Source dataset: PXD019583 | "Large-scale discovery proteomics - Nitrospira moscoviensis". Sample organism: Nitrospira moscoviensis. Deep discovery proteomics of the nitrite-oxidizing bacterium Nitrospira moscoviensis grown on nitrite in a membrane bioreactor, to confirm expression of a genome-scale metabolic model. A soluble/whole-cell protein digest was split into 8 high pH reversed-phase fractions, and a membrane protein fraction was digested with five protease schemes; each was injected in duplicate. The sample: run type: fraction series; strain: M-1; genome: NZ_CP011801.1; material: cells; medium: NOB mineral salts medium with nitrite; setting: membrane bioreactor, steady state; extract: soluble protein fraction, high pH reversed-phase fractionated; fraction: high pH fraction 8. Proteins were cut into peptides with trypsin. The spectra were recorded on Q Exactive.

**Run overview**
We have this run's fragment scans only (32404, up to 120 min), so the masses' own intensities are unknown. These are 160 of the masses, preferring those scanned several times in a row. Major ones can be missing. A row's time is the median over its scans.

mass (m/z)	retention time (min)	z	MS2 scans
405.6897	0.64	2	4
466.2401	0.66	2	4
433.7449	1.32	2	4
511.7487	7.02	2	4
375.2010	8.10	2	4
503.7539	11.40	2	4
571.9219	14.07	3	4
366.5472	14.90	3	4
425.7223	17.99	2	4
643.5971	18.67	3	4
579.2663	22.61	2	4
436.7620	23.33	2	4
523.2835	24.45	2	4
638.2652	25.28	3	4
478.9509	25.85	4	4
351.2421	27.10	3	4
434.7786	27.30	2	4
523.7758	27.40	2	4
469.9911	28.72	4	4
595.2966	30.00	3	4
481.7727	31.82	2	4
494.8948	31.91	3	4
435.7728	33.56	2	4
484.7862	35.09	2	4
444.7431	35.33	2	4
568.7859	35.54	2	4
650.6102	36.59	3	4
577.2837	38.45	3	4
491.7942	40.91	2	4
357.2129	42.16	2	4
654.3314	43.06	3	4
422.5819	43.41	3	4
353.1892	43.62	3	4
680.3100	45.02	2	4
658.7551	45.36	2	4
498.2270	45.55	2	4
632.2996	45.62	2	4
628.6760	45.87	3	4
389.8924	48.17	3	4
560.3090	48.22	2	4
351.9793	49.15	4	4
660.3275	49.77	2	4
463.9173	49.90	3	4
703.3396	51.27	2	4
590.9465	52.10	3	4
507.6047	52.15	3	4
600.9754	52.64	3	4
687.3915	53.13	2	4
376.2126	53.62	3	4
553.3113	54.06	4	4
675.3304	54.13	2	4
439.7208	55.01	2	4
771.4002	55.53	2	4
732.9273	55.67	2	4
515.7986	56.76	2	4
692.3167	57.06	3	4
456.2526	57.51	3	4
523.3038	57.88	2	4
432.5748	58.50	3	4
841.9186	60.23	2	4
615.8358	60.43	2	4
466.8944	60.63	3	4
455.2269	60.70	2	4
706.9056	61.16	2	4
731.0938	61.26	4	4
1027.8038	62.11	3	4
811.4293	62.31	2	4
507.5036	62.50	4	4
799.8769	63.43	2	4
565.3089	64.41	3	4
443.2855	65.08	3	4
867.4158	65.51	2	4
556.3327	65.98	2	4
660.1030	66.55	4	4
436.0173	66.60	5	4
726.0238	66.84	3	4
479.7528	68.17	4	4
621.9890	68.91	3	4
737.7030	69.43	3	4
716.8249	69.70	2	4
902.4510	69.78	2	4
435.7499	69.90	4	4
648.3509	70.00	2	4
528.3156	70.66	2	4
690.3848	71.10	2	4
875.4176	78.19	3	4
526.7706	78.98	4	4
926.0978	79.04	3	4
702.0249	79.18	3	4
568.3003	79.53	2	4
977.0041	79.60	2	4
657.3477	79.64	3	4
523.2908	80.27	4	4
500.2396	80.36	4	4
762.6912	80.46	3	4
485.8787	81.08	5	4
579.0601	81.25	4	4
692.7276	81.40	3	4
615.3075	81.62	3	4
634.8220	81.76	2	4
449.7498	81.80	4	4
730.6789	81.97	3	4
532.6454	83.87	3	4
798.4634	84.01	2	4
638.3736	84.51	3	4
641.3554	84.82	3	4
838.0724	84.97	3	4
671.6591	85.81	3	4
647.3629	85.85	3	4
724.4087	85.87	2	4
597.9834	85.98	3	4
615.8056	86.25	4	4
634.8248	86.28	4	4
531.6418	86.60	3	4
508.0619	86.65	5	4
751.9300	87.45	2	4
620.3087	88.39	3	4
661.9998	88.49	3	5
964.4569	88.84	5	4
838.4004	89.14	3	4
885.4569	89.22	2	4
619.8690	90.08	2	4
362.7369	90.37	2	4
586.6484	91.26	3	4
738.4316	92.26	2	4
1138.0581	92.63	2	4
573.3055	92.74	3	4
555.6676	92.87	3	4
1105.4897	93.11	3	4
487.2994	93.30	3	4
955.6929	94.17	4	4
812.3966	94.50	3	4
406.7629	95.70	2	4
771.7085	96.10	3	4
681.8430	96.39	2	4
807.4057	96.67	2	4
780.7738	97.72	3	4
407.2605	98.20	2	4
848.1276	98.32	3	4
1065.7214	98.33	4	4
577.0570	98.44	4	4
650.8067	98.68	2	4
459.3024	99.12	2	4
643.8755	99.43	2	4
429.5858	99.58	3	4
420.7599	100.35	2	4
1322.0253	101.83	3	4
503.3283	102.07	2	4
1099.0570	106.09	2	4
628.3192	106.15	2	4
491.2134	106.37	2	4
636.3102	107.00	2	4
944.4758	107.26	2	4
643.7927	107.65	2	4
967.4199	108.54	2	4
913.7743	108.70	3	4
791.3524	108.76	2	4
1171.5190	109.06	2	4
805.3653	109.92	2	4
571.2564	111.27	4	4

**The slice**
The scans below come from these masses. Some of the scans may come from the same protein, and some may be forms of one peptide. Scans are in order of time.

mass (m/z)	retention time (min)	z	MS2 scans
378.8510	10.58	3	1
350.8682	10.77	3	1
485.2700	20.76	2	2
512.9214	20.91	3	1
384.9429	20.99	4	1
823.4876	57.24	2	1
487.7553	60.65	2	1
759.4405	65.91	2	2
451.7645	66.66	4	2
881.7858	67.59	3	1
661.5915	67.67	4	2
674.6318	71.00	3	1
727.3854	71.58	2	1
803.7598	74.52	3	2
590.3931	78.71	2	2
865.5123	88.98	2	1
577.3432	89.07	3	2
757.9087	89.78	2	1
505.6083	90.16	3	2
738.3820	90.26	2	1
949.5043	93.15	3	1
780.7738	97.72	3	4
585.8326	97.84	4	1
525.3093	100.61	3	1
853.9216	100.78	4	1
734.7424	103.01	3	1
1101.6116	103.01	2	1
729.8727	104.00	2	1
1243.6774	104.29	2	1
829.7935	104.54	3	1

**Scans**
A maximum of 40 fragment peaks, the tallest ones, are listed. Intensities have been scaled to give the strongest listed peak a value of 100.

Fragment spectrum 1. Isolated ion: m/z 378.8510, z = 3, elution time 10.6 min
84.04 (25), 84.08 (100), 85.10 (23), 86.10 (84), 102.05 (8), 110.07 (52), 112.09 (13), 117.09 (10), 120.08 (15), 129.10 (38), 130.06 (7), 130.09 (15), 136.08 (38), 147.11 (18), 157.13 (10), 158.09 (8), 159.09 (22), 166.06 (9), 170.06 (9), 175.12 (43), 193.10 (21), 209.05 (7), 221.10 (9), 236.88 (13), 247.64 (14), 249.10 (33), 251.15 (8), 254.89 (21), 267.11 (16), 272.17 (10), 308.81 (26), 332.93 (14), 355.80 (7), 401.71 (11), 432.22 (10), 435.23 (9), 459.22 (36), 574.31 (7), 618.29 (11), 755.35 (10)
Assignments: y1 +R at 175.12; y3 +QE at 432.22; y4 +W at 618.29; y5 +H at 755.35; b2 +LH at 251.15; y1-NH3 at 158.09; E-H2O immonium at 84.04; L/I immonium at 86.10; E immonium at 102.05; H immonium at 110.07; R-NH3 immonium at 112.09; W immonium at 159.09
Match: LHEHWQER (very high, 99%)

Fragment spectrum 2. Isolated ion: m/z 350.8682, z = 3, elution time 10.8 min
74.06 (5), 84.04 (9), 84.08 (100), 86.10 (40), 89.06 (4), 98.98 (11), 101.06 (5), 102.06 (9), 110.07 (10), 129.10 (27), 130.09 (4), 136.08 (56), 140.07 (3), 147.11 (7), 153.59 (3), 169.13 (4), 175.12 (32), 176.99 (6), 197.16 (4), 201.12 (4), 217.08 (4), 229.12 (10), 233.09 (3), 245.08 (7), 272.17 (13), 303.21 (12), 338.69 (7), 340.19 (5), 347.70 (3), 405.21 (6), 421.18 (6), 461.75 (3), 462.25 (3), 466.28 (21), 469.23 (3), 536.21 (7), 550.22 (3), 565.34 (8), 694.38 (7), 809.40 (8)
Assignments: y1 +R at 175.12; y2 +K at 303.21; y3 +Y at 466.28; y4 +V at 565.34; y5 +E at 694.38; y5 2+ at 347.70; y6 +D at 809.40; y6 2+ at 405.21; y7 2+ +L at 461.75; y5-H2O 2+ at 338.69; b3-NH3 at 340.19; b4-NH3 at 469.23; int. LD-CO at 201.12; int. DE-CO at 217.08; int. LD at 229.12; int. DE at 245.08; E-H2O immonium at 84.04; K-NH3 immonium at 84.08; L/I immonium at 86.10; E immonium at 102.06; Y immonium at 136.08; y7 2+ 13C at 462.25
Match: KLDEVYKR (very high, 99%)

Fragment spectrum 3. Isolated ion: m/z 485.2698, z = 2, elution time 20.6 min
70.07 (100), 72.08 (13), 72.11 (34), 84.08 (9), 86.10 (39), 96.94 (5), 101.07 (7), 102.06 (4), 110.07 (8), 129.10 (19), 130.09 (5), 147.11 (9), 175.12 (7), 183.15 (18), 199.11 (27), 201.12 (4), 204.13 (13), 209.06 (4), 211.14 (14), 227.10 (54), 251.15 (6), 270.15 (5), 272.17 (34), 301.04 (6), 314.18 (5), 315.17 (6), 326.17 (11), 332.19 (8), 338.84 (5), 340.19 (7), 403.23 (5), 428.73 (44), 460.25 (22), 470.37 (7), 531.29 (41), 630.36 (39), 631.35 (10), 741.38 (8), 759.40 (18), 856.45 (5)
Assignments: y1 +K at 147.11; y2 +G at 204.13; y3 +Q at 332.19; y4 +A at 403.23; y5 +G at 460.25; y6 +A at 531.29; y7 +V at 630.36; y8 +E at 759.40; y9 +P at 856.45; y9 2+ at 428.73; b2 +LP at 211.14; b3 +E at 340.19; y1-H2O at 129.10; y1-NH3 at 130.09; y3-NH3 at 315.17; a2 at 183.15; int. PE-CO at 199.11; int. PE at 227.10; int. PEV at 326.17; P immonium at 70.07; V immonium at 72.08; K-NH3 immonium at 84.08; L/I immonium at 86.10; Q immonium at 101.07; E immonium at 102.06
Match: LPEVAGAQGK (high, 90%)

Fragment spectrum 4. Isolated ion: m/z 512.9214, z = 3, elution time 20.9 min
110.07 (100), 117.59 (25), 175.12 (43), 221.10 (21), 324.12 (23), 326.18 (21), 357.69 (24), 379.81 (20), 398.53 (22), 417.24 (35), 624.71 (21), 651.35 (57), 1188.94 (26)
Assignments: y1 +R at 175.12; y3 +EL at 417.24; y5 +PH at 651.35; y5 2+ at 326.18; y10 3+ at 398.53; H immonium at 110.07
Match: LTEHGYGQPHELR (high, 90%)

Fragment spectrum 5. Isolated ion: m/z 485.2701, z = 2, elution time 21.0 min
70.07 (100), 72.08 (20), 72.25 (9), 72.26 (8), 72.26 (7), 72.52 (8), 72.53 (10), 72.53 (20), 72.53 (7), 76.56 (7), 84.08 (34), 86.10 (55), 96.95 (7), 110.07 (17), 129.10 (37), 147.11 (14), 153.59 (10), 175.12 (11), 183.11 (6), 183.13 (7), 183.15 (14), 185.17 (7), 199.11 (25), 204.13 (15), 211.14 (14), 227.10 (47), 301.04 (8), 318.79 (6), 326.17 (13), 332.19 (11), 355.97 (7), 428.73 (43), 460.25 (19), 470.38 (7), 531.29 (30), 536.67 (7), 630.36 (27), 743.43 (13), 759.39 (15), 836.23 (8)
The same precursor as scan 3 and at about the same time. Shared peaks include scan 3's y1, y2, y3, y5, y6, y7, y8 and y9 2+.
Assignments: y1 +K at 147.11; y2 +G at 204.13; y3 +Q at 332.19; y5 +GA at 460.25; y6 +A at 531.29; y7 +V at 630.36; y8 +E at 759.39; y9 2+ +P at 428.73; b2 +LP at 211.14; y1-H2O at 129.10; a2 at 183.15; int. PE-CO at 199.11; int. PE at 227.10; int. PEV at 326.17; P immonium at 70.07; V immonium at 72.08; K-NH3 immonium at 84.08; L/I immonium at 86.10
Match: LPEVAGAQGK (high, 90%)

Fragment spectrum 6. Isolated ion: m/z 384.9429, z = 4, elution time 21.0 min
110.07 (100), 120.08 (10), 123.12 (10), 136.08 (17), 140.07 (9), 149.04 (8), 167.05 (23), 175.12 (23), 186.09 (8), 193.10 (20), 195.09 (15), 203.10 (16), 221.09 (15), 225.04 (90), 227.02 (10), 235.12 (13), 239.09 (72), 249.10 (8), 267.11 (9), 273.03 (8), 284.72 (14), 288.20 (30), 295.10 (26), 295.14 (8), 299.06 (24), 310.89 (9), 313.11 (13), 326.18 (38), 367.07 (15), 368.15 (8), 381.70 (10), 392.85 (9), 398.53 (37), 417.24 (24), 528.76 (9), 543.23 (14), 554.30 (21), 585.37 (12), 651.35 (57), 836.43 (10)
The same neutral mass as scan 4, at another charge and at about the same time. Recurring here: scan 4's y1, y3, y5, y5 2+ and y10 3+.
Assignments: y1 +R at 175.12; y2 +L at 288.20; y3 +E at 417.24; y4 +H at 554.30; y5 +P at 651.35; y5 2+ at 326.18; y7 +GQ at 836.43; y9 2+ +GY at 528.76; y10 3+ +H at 398.53; int. GQ at 186.09; int. HG at 195.09; int. PH at 235.12; int. EH-H2O at 249.10; int. EH at 267.11; int. TEH at 368.15; H immonium at 110.07; Y immonium at 136.08
Match: LTEHGYGQPHELR (very high, 99%)

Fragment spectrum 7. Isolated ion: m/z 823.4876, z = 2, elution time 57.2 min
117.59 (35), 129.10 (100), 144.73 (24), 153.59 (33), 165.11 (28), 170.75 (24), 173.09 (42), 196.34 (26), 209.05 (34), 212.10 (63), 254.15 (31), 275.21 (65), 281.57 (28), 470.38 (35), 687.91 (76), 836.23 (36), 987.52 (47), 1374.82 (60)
Assignments: y2 +KK at 275.21; y12 at 1374.82; y12 2+ at 687.91; b2 +AT at 173.09; y1-H2O at 129.10; b3-H2O at 254.15
Match: ATVPNINHVLQALKK (low, 60%)

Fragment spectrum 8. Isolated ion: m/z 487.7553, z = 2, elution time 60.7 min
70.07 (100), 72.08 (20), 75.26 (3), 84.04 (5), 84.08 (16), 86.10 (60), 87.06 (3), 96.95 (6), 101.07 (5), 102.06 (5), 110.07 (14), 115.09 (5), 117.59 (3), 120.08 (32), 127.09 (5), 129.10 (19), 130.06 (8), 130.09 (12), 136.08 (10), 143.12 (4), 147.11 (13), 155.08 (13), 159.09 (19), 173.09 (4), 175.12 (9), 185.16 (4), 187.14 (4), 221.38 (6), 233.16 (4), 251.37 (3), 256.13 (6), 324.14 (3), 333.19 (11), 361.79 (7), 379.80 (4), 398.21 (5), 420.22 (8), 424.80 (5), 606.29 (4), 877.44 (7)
Assignments: y1 +K at 147.11; y2 +W at 333.19; y3 +S at 420.22; b2 +PG at 155.08; b3 +T at 256.13; y1-H2O at 129.10; y1-NH3 at 130.09; a2 at 127.09; P immonium at 70.07; K-NH3 immonium at 84.08; L/I immonium at 86.10; W immonium at 159.09
Match: PGTLWSWK (very high, 99%)

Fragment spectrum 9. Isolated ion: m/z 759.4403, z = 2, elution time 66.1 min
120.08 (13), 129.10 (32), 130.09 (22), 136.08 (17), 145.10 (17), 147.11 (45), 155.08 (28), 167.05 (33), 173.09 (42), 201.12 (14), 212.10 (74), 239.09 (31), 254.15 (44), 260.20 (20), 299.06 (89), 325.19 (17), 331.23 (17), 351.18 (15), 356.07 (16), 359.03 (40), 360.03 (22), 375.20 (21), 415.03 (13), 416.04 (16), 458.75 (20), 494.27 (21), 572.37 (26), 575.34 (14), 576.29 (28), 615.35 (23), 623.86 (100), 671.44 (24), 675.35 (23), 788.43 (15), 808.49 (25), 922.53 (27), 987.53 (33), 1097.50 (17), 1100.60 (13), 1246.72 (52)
Assignments: y1 +K at 147.11; y2 +L at 260.20; y3 +A at 331.23; y5 +LQ at 572.37; y6 +V at 671.44; y7 +H at 808.49; y8 +N at 922.53; y10 2+ +NI at 575.34; y11 +P at 1246.72; y11 2+ at 623.86; b2 +AT at 173.09; y1-H2O at 129.10; y1-NH3 at 130.09; y11-NH3 2+ at 615.35; b2-H2O at 155.08; b3-H2O at 254.15; a2 at 145.10; int. TV at 201.12; int. PN at 212.10; int. PNI at 325.19; int. NHV at 351.18; int. PNINH at 576.29; int. PNINHV at 675.35
Match: ATVPNINHVLQALK (very high, 99%)

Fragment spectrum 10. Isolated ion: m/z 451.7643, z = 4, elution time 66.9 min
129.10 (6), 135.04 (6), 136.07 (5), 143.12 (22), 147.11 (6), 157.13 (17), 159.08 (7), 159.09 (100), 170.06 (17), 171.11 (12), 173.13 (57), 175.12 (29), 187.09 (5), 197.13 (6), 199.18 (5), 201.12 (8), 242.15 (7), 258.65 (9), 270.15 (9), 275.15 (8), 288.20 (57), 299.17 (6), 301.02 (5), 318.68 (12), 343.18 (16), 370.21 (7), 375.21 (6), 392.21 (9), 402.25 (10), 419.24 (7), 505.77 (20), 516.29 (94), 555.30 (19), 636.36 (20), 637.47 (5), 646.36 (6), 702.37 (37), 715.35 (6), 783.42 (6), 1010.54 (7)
Assignments: y1 +R at 175.12; y2 +L at 288.20; y6 2+ at 392.21; y9 +GGI at 1010.54; y9 2+ at 505.77; y10 2+ +V at 555.30; b3 +ALG at 242.15; a2 at 157.13; int. GIAG at 299.17
Match: ALGIAGLVVGGIHDKDLR (high, 90%)

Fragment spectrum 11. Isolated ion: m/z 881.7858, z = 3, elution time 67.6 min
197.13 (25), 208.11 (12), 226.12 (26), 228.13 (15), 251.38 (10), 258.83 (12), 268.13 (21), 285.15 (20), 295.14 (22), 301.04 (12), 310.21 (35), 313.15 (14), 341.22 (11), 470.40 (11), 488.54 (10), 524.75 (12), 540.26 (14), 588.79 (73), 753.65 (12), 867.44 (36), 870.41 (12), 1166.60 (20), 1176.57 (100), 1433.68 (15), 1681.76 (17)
Assignments: y8 at 867.44; y10 2+ +PD at 540.26; y11 +P at 1176.57; y11 2+ at 588.79; y13 +QE at 1433.68; y15 +FT at 1681.76; b3 +GPA at 226.12; b4 +S at 313.15; b3-H2O at 208.11; b4-H2O at 295.14; a4 at 285.15; int. PV at 197.13; int. IN at 228.13; int. PVI at 310.21; int. IIN at 341.22
Match: GPASPVIINLFTQEPPDGHESRPGK (high, 90%)

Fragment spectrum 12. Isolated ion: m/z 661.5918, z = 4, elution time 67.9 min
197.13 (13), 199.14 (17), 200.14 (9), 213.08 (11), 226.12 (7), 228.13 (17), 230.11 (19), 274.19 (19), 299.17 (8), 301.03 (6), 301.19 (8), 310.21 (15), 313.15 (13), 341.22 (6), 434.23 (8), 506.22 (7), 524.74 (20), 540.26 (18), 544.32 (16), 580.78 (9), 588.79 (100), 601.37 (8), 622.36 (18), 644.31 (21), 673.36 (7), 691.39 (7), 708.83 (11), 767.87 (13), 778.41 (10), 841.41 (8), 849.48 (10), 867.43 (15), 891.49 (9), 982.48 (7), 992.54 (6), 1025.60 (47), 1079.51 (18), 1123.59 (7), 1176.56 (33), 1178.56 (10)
Same neutral mass as scan 11, at another charge and at about the same time. Shared peaks include that scan's b3, b4, y8, y10 2+, y11 and y11 2+.
Assignments: y3 +PGK at 301.19; y5 +SR at 544.32; y6 +E at 673.36; y8 +GH at 867.43; y8 2+ at 434.23; y9 +D at 982.48; y10 +P at 1079.51; y10 2+ at 540.26; y11 +P at 1176.56; y11 2+ at 588.79; y14 2+ +TQE at 767.87; b3 +GPA at 226.12; b4 +S at 313.15; b7 +PVI at 622.36; b9 +IN at 849.48; y12-H2O 2+ at 644.31; y13-NH3 2+ at 708.83; int. PV at 197.13; int. IN-CO at 200.14; int. PD at 213.08; int. IN at 228.13; int. TQ at 230.11; int. PVI at 310.21; int. IIN at 341.22; int. FTQE at 506.22
Match: GPASPVIINLFTQEPPDGHESRPGK (very high, 99%)

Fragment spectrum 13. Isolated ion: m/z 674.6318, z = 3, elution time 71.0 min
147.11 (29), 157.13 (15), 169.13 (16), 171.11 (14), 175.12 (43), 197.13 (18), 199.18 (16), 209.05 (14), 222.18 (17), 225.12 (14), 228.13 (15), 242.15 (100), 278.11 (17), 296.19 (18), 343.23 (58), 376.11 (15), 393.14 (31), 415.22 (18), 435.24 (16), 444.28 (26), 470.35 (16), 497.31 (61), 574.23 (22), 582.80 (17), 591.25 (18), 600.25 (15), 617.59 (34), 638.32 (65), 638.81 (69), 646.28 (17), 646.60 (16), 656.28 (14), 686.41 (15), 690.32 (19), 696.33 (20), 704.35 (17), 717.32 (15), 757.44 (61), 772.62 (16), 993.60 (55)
Assignments: nothing assigned
Match: no peptide assigned

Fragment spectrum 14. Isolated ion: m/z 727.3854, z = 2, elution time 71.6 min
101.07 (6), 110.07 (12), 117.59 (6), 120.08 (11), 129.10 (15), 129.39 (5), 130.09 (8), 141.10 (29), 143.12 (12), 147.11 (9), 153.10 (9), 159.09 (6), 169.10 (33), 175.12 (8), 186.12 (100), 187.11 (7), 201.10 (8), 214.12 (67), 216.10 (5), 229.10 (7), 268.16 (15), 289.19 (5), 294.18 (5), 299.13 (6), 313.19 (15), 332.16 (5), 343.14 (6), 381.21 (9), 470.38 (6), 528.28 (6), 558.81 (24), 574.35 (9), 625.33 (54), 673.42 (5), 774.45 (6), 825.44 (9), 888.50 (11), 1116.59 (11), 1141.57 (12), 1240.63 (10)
Assignments: y1 +K at 147.11; y2 +F at 294.18; y3 +S at 381.21; y4 +F at 528.28; y5 +P at 625.33; y7 +SL at 825.44; b2 +NV at 214.12; b3 +V at 313.19; y1-H2O at 129.10; y1-NH3 at 130.09; a2 at 186.12; int. VS-H2O at 169.10; int. VS at 187.11; int. QS at 216.10; int. PFS at 332.16; Q immonium at 101.07; F immonium at 120.08
Match: NVVSTQSLPFSFK (very high, 99%)

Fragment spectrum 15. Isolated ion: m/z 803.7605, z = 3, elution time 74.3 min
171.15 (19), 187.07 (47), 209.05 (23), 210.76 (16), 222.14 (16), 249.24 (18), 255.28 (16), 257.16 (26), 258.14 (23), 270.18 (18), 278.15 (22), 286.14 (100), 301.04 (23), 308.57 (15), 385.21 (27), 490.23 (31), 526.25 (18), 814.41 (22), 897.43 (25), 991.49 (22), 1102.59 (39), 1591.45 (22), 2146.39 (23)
Assignments: y2 +MK at 278.15; y4 +PD at 490.23; y10 at 1102.59; y15 2+ at 814.41; b2 +GE at 187.07; b3 +V at 286.14; b4 +V at 385.21; a3 at 258.14; int. VIG at 270.18; int. PDEAL at 526.25
Match: GEVVIGVGAPDEALTAAQLKPDMK (high, 90%)

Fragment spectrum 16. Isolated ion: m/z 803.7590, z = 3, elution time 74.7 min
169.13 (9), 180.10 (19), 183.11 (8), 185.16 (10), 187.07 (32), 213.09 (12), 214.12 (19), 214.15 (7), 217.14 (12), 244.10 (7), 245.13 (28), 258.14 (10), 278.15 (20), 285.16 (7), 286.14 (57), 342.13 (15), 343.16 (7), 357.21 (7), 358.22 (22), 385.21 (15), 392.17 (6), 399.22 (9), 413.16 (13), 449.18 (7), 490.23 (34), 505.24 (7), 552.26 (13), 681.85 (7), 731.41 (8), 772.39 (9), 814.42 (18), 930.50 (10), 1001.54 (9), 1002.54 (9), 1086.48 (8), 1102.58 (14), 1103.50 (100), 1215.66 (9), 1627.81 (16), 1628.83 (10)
Same precursor as scan 15 and at about the same time. Recurring here: that scan's b2, b3, b4, y2, y4, y10 and y15 2+.
Assignments: y2 +MK at 278.15; y4 +PD at 490.23; y6 +LK at 731.41; y8 +AQ at 930.50; y9 +A at 1001.54; y10 +T at 1102.58; y11 +L at 1215.66; y15 at 1627.81; y15 2+ at 814.42; b2 +GE at 187.07; b3 +V at 286.14; b4 +V at 385.21; a3 at 258.14; a4 at 357.21; int. GVG at 214.12; int. GVGA at 285.16; int. PDE at 342.13; int. APDE at 413.16; y9 13C at 1002.54
Match: GEVVIGVGAPDEALTAAQLKPDMK (high, 90%)

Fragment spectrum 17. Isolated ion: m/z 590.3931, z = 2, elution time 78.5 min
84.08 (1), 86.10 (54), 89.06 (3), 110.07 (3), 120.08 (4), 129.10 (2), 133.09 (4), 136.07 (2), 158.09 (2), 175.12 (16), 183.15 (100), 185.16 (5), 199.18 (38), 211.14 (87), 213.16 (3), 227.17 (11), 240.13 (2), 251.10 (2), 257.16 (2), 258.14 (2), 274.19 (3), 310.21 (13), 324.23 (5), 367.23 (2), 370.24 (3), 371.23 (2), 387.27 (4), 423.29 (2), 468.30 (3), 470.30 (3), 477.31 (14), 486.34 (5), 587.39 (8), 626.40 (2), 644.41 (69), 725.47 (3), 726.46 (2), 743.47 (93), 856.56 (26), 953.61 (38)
Assignments: y1 +R at 175.12; y2 +V at 274.19; y3 +L at 387.27; y4 +V at 486.34; y5 +T at 587.39; y6 +G at 644.41; y7 +V at 743.47; y8 +L at 856.56; y9 +P at 953.61; y9 2+ at 477.31; b2 +LL at 227.17; b3 +P at 324.23; y1-NH3 at 158.09; y2-NH3 at 257.16; y3-NH3 at 370.24; y6-H2O at 626.40; y7-H2O at 725.47; y9-H2O 2+ at 468.30; a2 at 199.18; int. LP-CO at 183.15; int. LV-CO at 185.16; int. LP at 211.14; int. LV at 213.16; int. VGT-H2O at 240.13; int. VGT at 258.14; int. PLV at 310.21; int. PLVG at 367.23; int. LPLV at 423.29; L/I immonium at 86.10
Match: LLPLVGTVLVR (very high, 99%)

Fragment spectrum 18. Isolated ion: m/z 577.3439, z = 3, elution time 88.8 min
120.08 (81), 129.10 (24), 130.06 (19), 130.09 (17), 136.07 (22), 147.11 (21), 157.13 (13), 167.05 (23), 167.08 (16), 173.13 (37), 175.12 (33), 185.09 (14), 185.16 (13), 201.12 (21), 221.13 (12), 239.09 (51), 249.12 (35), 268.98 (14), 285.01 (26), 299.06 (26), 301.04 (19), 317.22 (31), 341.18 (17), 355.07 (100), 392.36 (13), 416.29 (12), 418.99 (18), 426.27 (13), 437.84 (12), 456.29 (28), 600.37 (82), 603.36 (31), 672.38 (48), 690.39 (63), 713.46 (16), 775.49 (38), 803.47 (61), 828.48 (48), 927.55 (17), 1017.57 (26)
Assignments: y1 +K at 147.11; y3 +GI at 317.22; y4 +V at 416.29; y6 +PS at 600.37; y7 +L at 713.46; y8 +D at 828.48; y9 +V at 927.55; b4 at 456.29; b5 +F at 603.36; b6 +S at 690.39; b7 +L at 803.47; b9 +VD at 1017.57; y1-H2O at 129.10; y1-NH3 at 130.09; b6-H2O at 672.38; int. PS-H2O at 167.08; int. SL-CO at 173.13; int. PS at 185.09; int. SL at 201.12; int. PSVG at 341.18; F immonium at 120.08
Match: RSLVFSLVDLPSVGIK (very high, 99%)

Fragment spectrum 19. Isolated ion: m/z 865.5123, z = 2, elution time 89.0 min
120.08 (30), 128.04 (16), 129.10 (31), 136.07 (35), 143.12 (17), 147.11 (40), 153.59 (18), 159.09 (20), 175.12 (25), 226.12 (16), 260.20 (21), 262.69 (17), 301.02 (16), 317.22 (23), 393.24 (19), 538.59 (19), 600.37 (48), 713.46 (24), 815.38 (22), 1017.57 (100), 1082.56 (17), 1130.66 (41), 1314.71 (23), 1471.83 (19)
The same neutral mass as scan 18, at another charge and at about the same time. Recurring here: that scan's b9, y1, y3, y6 and y7.
Assignments: y1 +K at 147.11; y2 +I at 260.20; y3 +G at 317.22; y6 +PSV at 600.37; y7 +L at 713.46; b9 at 1017.57; b10 +L at 1130.66; y1-H2O at 129.10; F immonium at 120.08
Match: RSLVFSLVDLPSVGIK (high, 90%)

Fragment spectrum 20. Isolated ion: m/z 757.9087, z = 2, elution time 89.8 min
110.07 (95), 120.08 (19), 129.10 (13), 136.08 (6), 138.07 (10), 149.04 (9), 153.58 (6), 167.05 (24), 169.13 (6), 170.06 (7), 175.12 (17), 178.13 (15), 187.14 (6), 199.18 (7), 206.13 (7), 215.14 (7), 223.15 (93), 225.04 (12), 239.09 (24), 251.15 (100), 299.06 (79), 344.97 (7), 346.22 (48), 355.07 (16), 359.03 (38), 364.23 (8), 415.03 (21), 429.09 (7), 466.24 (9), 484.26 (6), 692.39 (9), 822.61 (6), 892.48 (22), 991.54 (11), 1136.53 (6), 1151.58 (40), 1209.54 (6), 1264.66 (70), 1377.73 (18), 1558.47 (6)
Assignments: y1 +R at 175.12; y4 +GSF at 466.24; y8 at 892.48; y10 +C[+57.0215]V at 1151.58; y11 +L at 1264.66; b2 +HL at 251.15; b3 +L at 364.23; b3-H2O at 346.22; a2 at 223.15; H immonium at 110.07; F immonium at 120.08
Match: HLLC[+57.0215]VAELLGSFR (high, 90%)

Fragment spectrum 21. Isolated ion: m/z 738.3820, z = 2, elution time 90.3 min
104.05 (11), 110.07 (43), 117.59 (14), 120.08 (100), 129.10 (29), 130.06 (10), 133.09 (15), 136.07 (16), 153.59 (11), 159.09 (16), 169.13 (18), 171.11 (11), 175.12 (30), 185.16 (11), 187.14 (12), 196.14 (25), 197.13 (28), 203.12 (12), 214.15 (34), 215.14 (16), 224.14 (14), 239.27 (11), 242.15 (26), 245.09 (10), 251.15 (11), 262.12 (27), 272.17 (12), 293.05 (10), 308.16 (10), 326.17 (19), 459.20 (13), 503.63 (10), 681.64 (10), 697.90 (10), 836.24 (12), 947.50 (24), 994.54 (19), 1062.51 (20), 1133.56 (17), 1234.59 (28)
Assignments: y1 +R at 175.12; y2 +P at 272.17; y8 at 947.50; y9 +D at 1062.51; y10 +A at 1133.56; b2 +QL at 242.15; b2-H2O at 224.14; b3-NH3 at 326.17; a2 at 214.15; M immonium at 104.05; F immonium at 120.08
Match: QLTADGFLNLMPR (high, 90%)

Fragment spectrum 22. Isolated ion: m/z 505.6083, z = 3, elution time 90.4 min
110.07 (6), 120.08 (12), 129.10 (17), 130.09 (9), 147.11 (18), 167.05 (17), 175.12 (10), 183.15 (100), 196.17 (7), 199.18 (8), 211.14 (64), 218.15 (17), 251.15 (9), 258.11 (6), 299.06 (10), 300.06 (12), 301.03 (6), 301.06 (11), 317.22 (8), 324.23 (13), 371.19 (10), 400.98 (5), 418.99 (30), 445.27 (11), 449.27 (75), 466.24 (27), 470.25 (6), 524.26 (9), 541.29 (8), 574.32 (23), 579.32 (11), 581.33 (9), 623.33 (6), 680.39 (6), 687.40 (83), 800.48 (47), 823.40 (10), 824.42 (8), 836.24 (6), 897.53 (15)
Same neutral mass as scan 20, at another charge. Shared peaks include scan 20's b2, y1 and y4.
Assignments: y1 +R at 175.12; y4 +GSF at 466.24; y5 +L at 579.32; b2 +HL at 251.15; b4 +LC[+57.0215] at 524.26; b5 +V at 623.33; b7 +AE at 823.40; H immonium at 110.07; F immonium at 120.08
Match: HLLC[+57.0215]VAELLGSFR (high, 90%)

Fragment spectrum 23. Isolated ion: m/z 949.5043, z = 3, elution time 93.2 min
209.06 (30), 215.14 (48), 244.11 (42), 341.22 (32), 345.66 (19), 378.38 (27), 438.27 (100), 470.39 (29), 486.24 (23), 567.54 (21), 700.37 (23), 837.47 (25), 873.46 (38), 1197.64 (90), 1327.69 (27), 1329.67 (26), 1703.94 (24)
Assignments: nothing assigned
Match: unknown

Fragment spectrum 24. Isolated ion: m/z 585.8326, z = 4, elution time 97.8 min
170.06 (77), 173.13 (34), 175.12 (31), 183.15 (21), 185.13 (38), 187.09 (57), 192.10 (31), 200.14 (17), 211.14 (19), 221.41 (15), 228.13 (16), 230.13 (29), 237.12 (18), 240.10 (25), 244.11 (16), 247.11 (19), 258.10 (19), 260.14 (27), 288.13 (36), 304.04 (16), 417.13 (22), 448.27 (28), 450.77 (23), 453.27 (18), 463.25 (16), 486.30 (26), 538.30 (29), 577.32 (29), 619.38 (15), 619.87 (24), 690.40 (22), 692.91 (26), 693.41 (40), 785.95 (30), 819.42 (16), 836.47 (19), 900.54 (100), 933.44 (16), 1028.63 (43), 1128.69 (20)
Assignments: y4 at 448.27; y5 +E at 577.32; y6 +I at 690.40; y8 +PL at 900.54; y8 2+ at 450.77; y9 +K at 1028.63; y12 2+ +EQV at 692.91; y13 2+ +W at 785.95; y14 2+ +T at 836.47; b2 +LA at 185.13; y11-H2O 2+ at 619.38; y11-NH3 2+ at 619.87; b7-H2O at 538.30; int. GGL at 228.13; int. PLIE at 453.27; y12 2+ 13C at 693.41
Match: LATGVGGLTWEQVKPLIESTLK (high, 90%)

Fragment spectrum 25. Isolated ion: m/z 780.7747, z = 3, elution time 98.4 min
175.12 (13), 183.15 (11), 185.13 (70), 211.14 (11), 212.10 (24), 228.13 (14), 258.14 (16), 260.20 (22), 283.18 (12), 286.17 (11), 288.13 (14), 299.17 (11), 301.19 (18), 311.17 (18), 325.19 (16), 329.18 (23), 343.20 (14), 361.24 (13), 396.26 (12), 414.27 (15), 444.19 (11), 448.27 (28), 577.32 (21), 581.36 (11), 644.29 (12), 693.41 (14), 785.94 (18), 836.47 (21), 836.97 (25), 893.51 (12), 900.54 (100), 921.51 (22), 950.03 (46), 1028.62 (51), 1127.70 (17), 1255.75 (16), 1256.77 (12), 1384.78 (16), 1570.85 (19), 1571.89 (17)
The same neutral mass as scan 24, at another charge. The peaks in common include scan 24's b2, y4, y5, y8, y9, y13 2+ and y14 2+.
Assignments: y2 +LK at 260.20; y3 +T at 361.24; y4 +S at 448.27; y5 +E at 577.32; y8 +PLI at 900.54; y9 +K at 1028.62; y10 +V at 1127.70; y11 +Q at 1255.75; y12 +E at 1384.78; y13 2+ +W at 785.94; y14 2+ +T at 836.47; y16 2+ +GL at 921.51; y17 2+ +G at 950.03; b2 +LA at 185.13; b3 +T at 286.17; b4 +G at 343.20; b4-H2O at 325.19; int. PL-CO at 183.15; int. PL at 211.14; int. QV at 228.13; int. TGV at 258.14; int. TW at 288.13; int. ATGV at 329.18; int. WEQ at 444.19; y14 2+ 13C at 836.97
Match: LATGVGGLTWEQVKPLIESTLK (very high, 99%)

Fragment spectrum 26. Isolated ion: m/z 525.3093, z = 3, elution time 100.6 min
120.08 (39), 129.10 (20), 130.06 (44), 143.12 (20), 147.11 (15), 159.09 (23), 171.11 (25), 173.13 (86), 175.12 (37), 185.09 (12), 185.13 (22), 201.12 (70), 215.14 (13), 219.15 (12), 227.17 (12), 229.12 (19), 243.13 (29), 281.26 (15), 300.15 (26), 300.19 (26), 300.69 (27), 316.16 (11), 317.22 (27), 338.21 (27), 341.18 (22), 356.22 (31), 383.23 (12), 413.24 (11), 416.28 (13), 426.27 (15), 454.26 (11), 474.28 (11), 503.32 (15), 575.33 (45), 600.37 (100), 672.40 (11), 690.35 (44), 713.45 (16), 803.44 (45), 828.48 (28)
Compared with scan 18, the neutral mass is about 156.10 Da lighter. Shared peaks include that scan's y1, y3, y4, y6, y7 and y8. Shifted by that mass: scan 18's b4 to 300.19 (b3 here).
Assignments: y1 +K at 147.11; y3 +GI at 317.22; y4 +V at 416.28; y5 +S at 503.32; y6 +P at 600.37; y6 2+ at 300.69; y7 +L at 713.45; y8 +D at 828.48; b2 +SL at 201.12; b3 +V at 300.19; y1-H2O at 129.10; a2 at 173.13; int. GI-CO at 143.12; int. GI at 171.11; int. PS at 185.09; int. DL at 229.12; int. PSVG at 341.18; int. PSVGI at 454.26; F immonium at 120.08
Match: SLVFSLVDLPSVGIK (very high, 99%)
Another precursor seems to contribute: MNGGINALLDTWIR, 3+, precursor 525.27. Ions: y1 at 175.12; y3 at 474.28; y4 at 575.33; y5 at 690.35; y6 at 803.44

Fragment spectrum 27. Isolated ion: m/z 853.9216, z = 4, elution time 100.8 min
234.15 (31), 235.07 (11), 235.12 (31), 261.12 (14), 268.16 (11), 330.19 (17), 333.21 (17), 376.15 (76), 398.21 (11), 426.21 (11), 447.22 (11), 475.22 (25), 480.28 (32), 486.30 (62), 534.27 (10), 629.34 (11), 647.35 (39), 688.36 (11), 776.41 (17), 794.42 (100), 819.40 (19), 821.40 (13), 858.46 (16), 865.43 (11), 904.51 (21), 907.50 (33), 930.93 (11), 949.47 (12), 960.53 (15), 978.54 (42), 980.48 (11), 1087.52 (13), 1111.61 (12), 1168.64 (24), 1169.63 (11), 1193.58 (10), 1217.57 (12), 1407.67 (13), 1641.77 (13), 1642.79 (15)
Assignments: y2 +SK at 234.15; y3 +V at 333.21; y4 +F at 480.28; y8 at 904.51; y10 +C[+57.0215]E at 1193.58; y12 +DV at 1407.67; y14 +PH at 1641.77; y14 2+ at 821.40; b2 +HP at 235.12; b5 +LGE at 534.27; b6 +L at 647.35; b7 +F at 794.42; b8 +I at 907.50; b9 +A at 978.54; b14 2+ at 776.41; b3-H2O at 330.19; b6-H2O at 629.34; b9-H2O at 960.53; int. PY at 261.12; int. PLG at 268.16; int. PYD at 376.15; int. GELF at 447.22; int. PYDV at 475.22
Match: HPLGELFIAPYDVVMSPHDVC[+57.0215]EPDLVFVSK picked at isotope +2 (high, 90%)

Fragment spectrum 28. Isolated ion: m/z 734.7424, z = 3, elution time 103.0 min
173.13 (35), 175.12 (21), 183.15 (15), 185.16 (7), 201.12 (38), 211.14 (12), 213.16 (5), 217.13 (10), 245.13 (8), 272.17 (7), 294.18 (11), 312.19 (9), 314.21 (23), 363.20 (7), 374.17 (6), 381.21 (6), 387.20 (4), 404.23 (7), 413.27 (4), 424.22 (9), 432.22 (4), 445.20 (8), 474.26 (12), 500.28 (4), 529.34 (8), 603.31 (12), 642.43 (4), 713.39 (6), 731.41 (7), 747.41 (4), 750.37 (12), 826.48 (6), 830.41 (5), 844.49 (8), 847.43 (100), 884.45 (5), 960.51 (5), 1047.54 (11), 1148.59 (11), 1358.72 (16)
Assignments: y1 +R at 175.12; y4 +AVE at 474.26; y5 +E at 603.31; y6 +F at 750.37; y7 +P at 847.43; y7 2+ at 424.22; y8 +L at 960.51; y9 +S at 1047.54; y10 +T at 1148.59; y12 +PL at 1358.72; b2 +TV at 201.12; b3 +L at 314.21; b4 +V at 413.27; b8 at 731.41; b9 +I at 844.49; b8-H2O at 713.39; b9-H2O at 826.48; a2 at 173.13; int. IP-CO at 183.15; int. VL-CO at 185.16; int. IP at 211.14; int. VL at 213.16; int. PF-CO at 217.13; int. PF at 245.13; int. PLT-H2O at 294.18; int. PLT at 312.19; int. PFE at 374.17; int. PFEA at 445.20
Match: TVLVGFGGIPLTSLPFEAVER (very high, 99%)

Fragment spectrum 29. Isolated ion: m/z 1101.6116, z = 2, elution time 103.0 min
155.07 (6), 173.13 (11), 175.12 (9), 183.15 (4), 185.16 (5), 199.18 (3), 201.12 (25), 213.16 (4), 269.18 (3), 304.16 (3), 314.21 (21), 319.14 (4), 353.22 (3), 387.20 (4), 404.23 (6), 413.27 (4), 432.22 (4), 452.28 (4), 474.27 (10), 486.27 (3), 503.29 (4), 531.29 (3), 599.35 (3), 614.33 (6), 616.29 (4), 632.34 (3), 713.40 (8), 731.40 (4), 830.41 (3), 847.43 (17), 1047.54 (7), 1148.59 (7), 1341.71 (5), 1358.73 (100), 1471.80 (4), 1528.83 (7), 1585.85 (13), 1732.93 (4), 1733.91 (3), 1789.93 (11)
Same neutral mass as scan 28, in a different charge state and at about the same time. Recurring here: that scan's b4, b8, y1, y4, y7, y9, y10 and y12.
Assignments: y1 +R at 175.12; y2 +E at 304.16; y4 +AV at 474.27; y7 +PFE at 847.43; y9 +SL at 1047.54; y10 +T at 1148.59; y12 +PL at 1358.73; y13 +I at 1471.80; y14 +G at 1528.83; y15 +G at 1585.85; y16 +F at 1732.93; y17 +G at 1789.93; b2 +TV at 201.12; b3 +L at 314.21; b4 +V at 413.27; b8 at 731.40; y7-NH3 at 830.41; y12-NH3 at 1341.71; b5-H2O at 452.28; b6-H2O at 599.35; b8-H2O at 713.40; a2 at 173.13; int. VL-CO at 185.16; int. VL at 213.16; int. GFGG at 319.14
Match: TVLVGFGGIPLTSLPFEAVER (very high, 99%)

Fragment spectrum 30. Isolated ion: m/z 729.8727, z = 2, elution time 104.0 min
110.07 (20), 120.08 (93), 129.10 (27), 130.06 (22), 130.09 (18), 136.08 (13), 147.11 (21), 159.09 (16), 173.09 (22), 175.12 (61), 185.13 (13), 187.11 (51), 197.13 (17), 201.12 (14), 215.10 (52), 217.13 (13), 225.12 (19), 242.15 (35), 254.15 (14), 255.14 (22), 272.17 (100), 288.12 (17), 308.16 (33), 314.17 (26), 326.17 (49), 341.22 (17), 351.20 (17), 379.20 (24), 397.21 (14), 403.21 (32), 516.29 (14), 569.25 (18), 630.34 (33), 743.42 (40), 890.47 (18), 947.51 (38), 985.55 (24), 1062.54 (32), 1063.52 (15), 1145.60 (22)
Compared with scan 21, this peptide measures about 17.02 Da lighter. Recurring here: that scan's y1, y2, y8 and y9. Shifted by that mass: scan 21's b2 to 225.12.
Assignments: y1 +R at 175.12; y2 +P at 272.17; y3 +M at 403.21; y4 +L at 516.29; y5 +N at 630.34; y6 +L at 743.42; y8 +GF at 947.51; y9 +D at 1062.54; b2 +[-17.0265]-QL at 225.12; b3 +T at 326.17; b4 +A at 397.21; b6 +DG at 569.25; y2-NH3 at 255.14; b3-H2O at 308.16; b4-H2O at 379.20; a2 at 197.13; int. TA at 173.09; int. TAD at 288.12; int. LNL at 341.22; F immonium at 120.08
Match: [-17.0265]-QLTADGFLNLMPR (very high, 99%)

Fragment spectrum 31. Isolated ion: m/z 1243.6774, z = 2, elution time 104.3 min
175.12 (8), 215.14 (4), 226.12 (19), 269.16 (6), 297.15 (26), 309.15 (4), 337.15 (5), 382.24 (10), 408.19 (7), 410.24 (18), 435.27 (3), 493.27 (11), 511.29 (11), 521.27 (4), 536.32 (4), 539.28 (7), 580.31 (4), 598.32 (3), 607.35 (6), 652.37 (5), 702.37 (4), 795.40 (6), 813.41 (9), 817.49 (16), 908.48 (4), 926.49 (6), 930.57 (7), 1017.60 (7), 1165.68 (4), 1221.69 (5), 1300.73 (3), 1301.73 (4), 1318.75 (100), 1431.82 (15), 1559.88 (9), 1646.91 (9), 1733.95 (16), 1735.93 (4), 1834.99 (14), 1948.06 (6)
Assignments: y1 +R at 175.12; y3 +LF at 435.27; y4 +T at 536.32; y5 +A at 607.35; y7 +PL at 817.49; y8 +L at 930.57; y9 +S at 1017.60; y11 +GF at 1221.69; y12 +P at 1318.75; y13 +L at 1431.82; y14 +Q at 1559.88; y15 +S at 1646.91; y16 +S at 1733.95; y17 +T at 1834.99; y18 +L at 1948.06; b6 at 539.28; b7 +L at 652.37; y12-H2O at 1300.73; y12-NH3 at 1301.73; b6-H2O at 521.27; a2 at 215.14; a6 at 511.29; int. PGA at 226.12; int. PGAA at 297.15; int. PGAAL at 410.24
Match: LEPGAALTSSQLPGFSLPLATLFR (very high, 99%)

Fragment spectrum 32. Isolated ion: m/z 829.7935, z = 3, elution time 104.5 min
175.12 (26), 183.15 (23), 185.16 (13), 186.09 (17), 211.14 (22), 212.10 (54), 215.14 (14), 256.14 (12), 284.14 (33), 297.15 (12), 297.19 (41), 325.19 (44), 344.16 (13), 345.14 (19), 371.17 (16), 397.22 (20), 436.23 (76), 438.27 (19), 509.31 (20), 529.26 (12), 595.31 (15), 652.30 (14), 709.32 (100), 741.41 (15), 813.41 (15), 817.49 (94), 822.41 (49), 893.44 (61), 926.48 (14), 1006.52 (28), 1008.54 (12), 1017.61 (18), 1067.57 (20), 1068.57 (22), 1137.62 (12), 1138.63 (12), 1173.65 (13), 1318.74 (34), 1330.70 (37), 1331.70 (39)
Assignments: y1 +R at 175.12; y7 at 817.49; y9 +SL at 1017.61; y9 2+ at 509.31; y12 +PGF at 1318.74; a2 at 215.14
Match: LEPGAALTSSQLPGFSLPLATLFR picked at isotope +1 (low, 60%)

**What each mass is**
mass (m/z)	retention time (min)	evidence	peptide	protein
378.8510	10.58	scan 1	LHEHWQER	Glycosyl transferase family 28 C-terminal domain-containing protein (A0A0K2GE32)
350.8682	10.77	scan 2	KLDEVYKR	Putative restriction endonuclease domain-containing protein (A0A0K2GFC9)
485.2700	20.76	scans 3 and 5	LPEVAGAQGK	-
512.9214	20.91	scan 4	LTEHGYGQPHELR	Putative restriction endonuclease domain-containing protein (A0A0K2GFC9)
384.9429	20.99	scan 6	LTEHGYGQPHELR	Putative restriction endonuclease domain-containing protein (A0A0K2GFC9)
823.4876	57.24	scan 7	ATVPNINHVLQALKK (uncertain)	Appr-1-p processing enzyme family protein (A0A0K2G7B8), if the peptide is right
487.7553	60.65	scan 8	PGTLWSWK	Appr-1-p processing enzyme family protein (A0A0K2G7B8)
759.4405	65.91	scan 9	ATVPNINHVLQALK	Appr-1-p processing enzyme family protein (A0A0K2G7B8)
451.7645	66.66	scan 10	ALGIAGLVVGGIHDKDLR	KOW domain-containing protein (A0A0K2GFR2)
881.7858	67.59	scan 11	GPASPVIINLFTQEPPDGHESRPGK	Appr-1-p processing enzyme family protein (A0A0K2G7B8)
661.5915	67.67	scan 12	GPASPVIINLFTQEPPDGHESRPGK	Appr-1-p processing enzyme family protein (A0A0K2G7B8)
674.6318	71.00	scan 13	unknown	-
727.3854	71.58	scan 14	NVVSTQSLPFSFK	Glycosyl transferase family 28 C-terminal domain-containing protein (A0A0K2GE32)
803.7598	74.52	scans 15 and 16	GEVVIGVGAPDEALTAAQLKPDMK	KOW domain-containing protein (A0A0K2GFR2)
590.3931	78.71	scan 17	LLPLVGTVLVR	KOW domain-containing protein (A0A0K2GFR2)
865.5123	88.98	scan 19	RSLVFSLVDLPSVGIK	tolB
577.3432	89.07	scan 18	RSLVFSLVDLPSVGIK	tolB
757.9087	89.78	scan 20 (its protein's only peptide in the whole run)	HLLC[+57.0215]VAELLGSFR	Uncharacterized protein (A0A0K2GD21) (rests on one peptide)
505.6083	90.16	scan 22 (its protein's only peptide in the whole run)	HLLC[+57.0215]VAELLGSFR	Uncharacterized protein (A0A0K2GD21) (rests on one peptide)
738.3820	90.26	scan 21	QLTADGFLNLMPR	tolB
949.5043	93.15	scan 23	unknown	-
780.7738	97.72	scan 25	LATGVGGLTWEQVKPLIESTLK	Appr-1-p processing enzyme family protein (A0A0K2G7B8)
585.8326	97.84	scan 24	LATGVGGLTWEQVKPLIESTLK	Appr-1-p processing enzyme family protein (A0A0K2G7B8)
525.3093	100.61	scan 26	SLVFSLVDLPSVGIK	tolB
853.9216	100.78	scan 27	HPLGELFIAPYDVVMSPHDVC[+57.0215]EPDLVFVSK picked at isotope +2	Putative restriction endonuclease domain-containing protein (A0A0K2GFC9)
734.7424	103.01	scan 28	TVLVGFGGIPLTSLPFEAVER	Glycosyl transferase family 28 C-terminal domain-containing protein (A0A0K2GE32)
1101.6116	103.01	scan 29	TVLVGFGGIPLTSLPFEAVER	Glycosyl transferase family 28 C-terminal domain-containing protein (A0A0K2GE32)
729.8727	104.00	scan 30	[-17.0265]-QLTADGFLNLMPR	tolB
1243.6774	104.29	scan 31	LEPGAALTSSQLPGFSLPLATLFR	Putative restriction endonuclease domain-containing protein (A0A0K2GFC9)
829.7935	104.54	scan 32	LEPGAALTSSQLPGFSLPLATLFR picked at isotope +1 (uncertain)	Putative restriction endonuclease domain-containing protein (A0A0K2GFC9), if the peptide is right

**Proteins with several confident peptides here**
- Scans 1, 14, 28 and 29: 3 peptides of Glycosyl transferase family 28 C-terminal domain-containing protein (NITMOv2_2449, A0A0K2GE32). These scans cover residues 85-92, 211-231 and 249-261 of its 362 residues.
- Scans 2, 4, 6, 27 and 31: 4 peptides of Putative restriction endonuclease domain-containing protein (NITMOv2_3269, A0A0K2GFC9). These scans cover residues 58-87, 115-122 and 148-184 of its 184 residues. Scan 32 may belong here too.
- Scans 8, 9, 11, 12, 24 and 25: 4 peptides of Appr-1-p processing enzyme family protein (NITMOv2_0033, A0A0K2G7B8). These scans cover residues 57-103 and 119-140 of its 161 residues. Scan 7 may belong here too.
- Scans 10, 15, 16 and 17: 3 peptides of KOW domain-containing protein (NITMOv2_3301, A0A0K2GFR2). These scans cover residues 22-32, 167-190 and 210-227 of its 375 residues.
- Scans 18, 19, 21, 26 and 30: 3 peptides of Protein TolB (tolB, A0A0K2GGW8). These scans cover residues 70-85 and 203-215 of its 442 residues.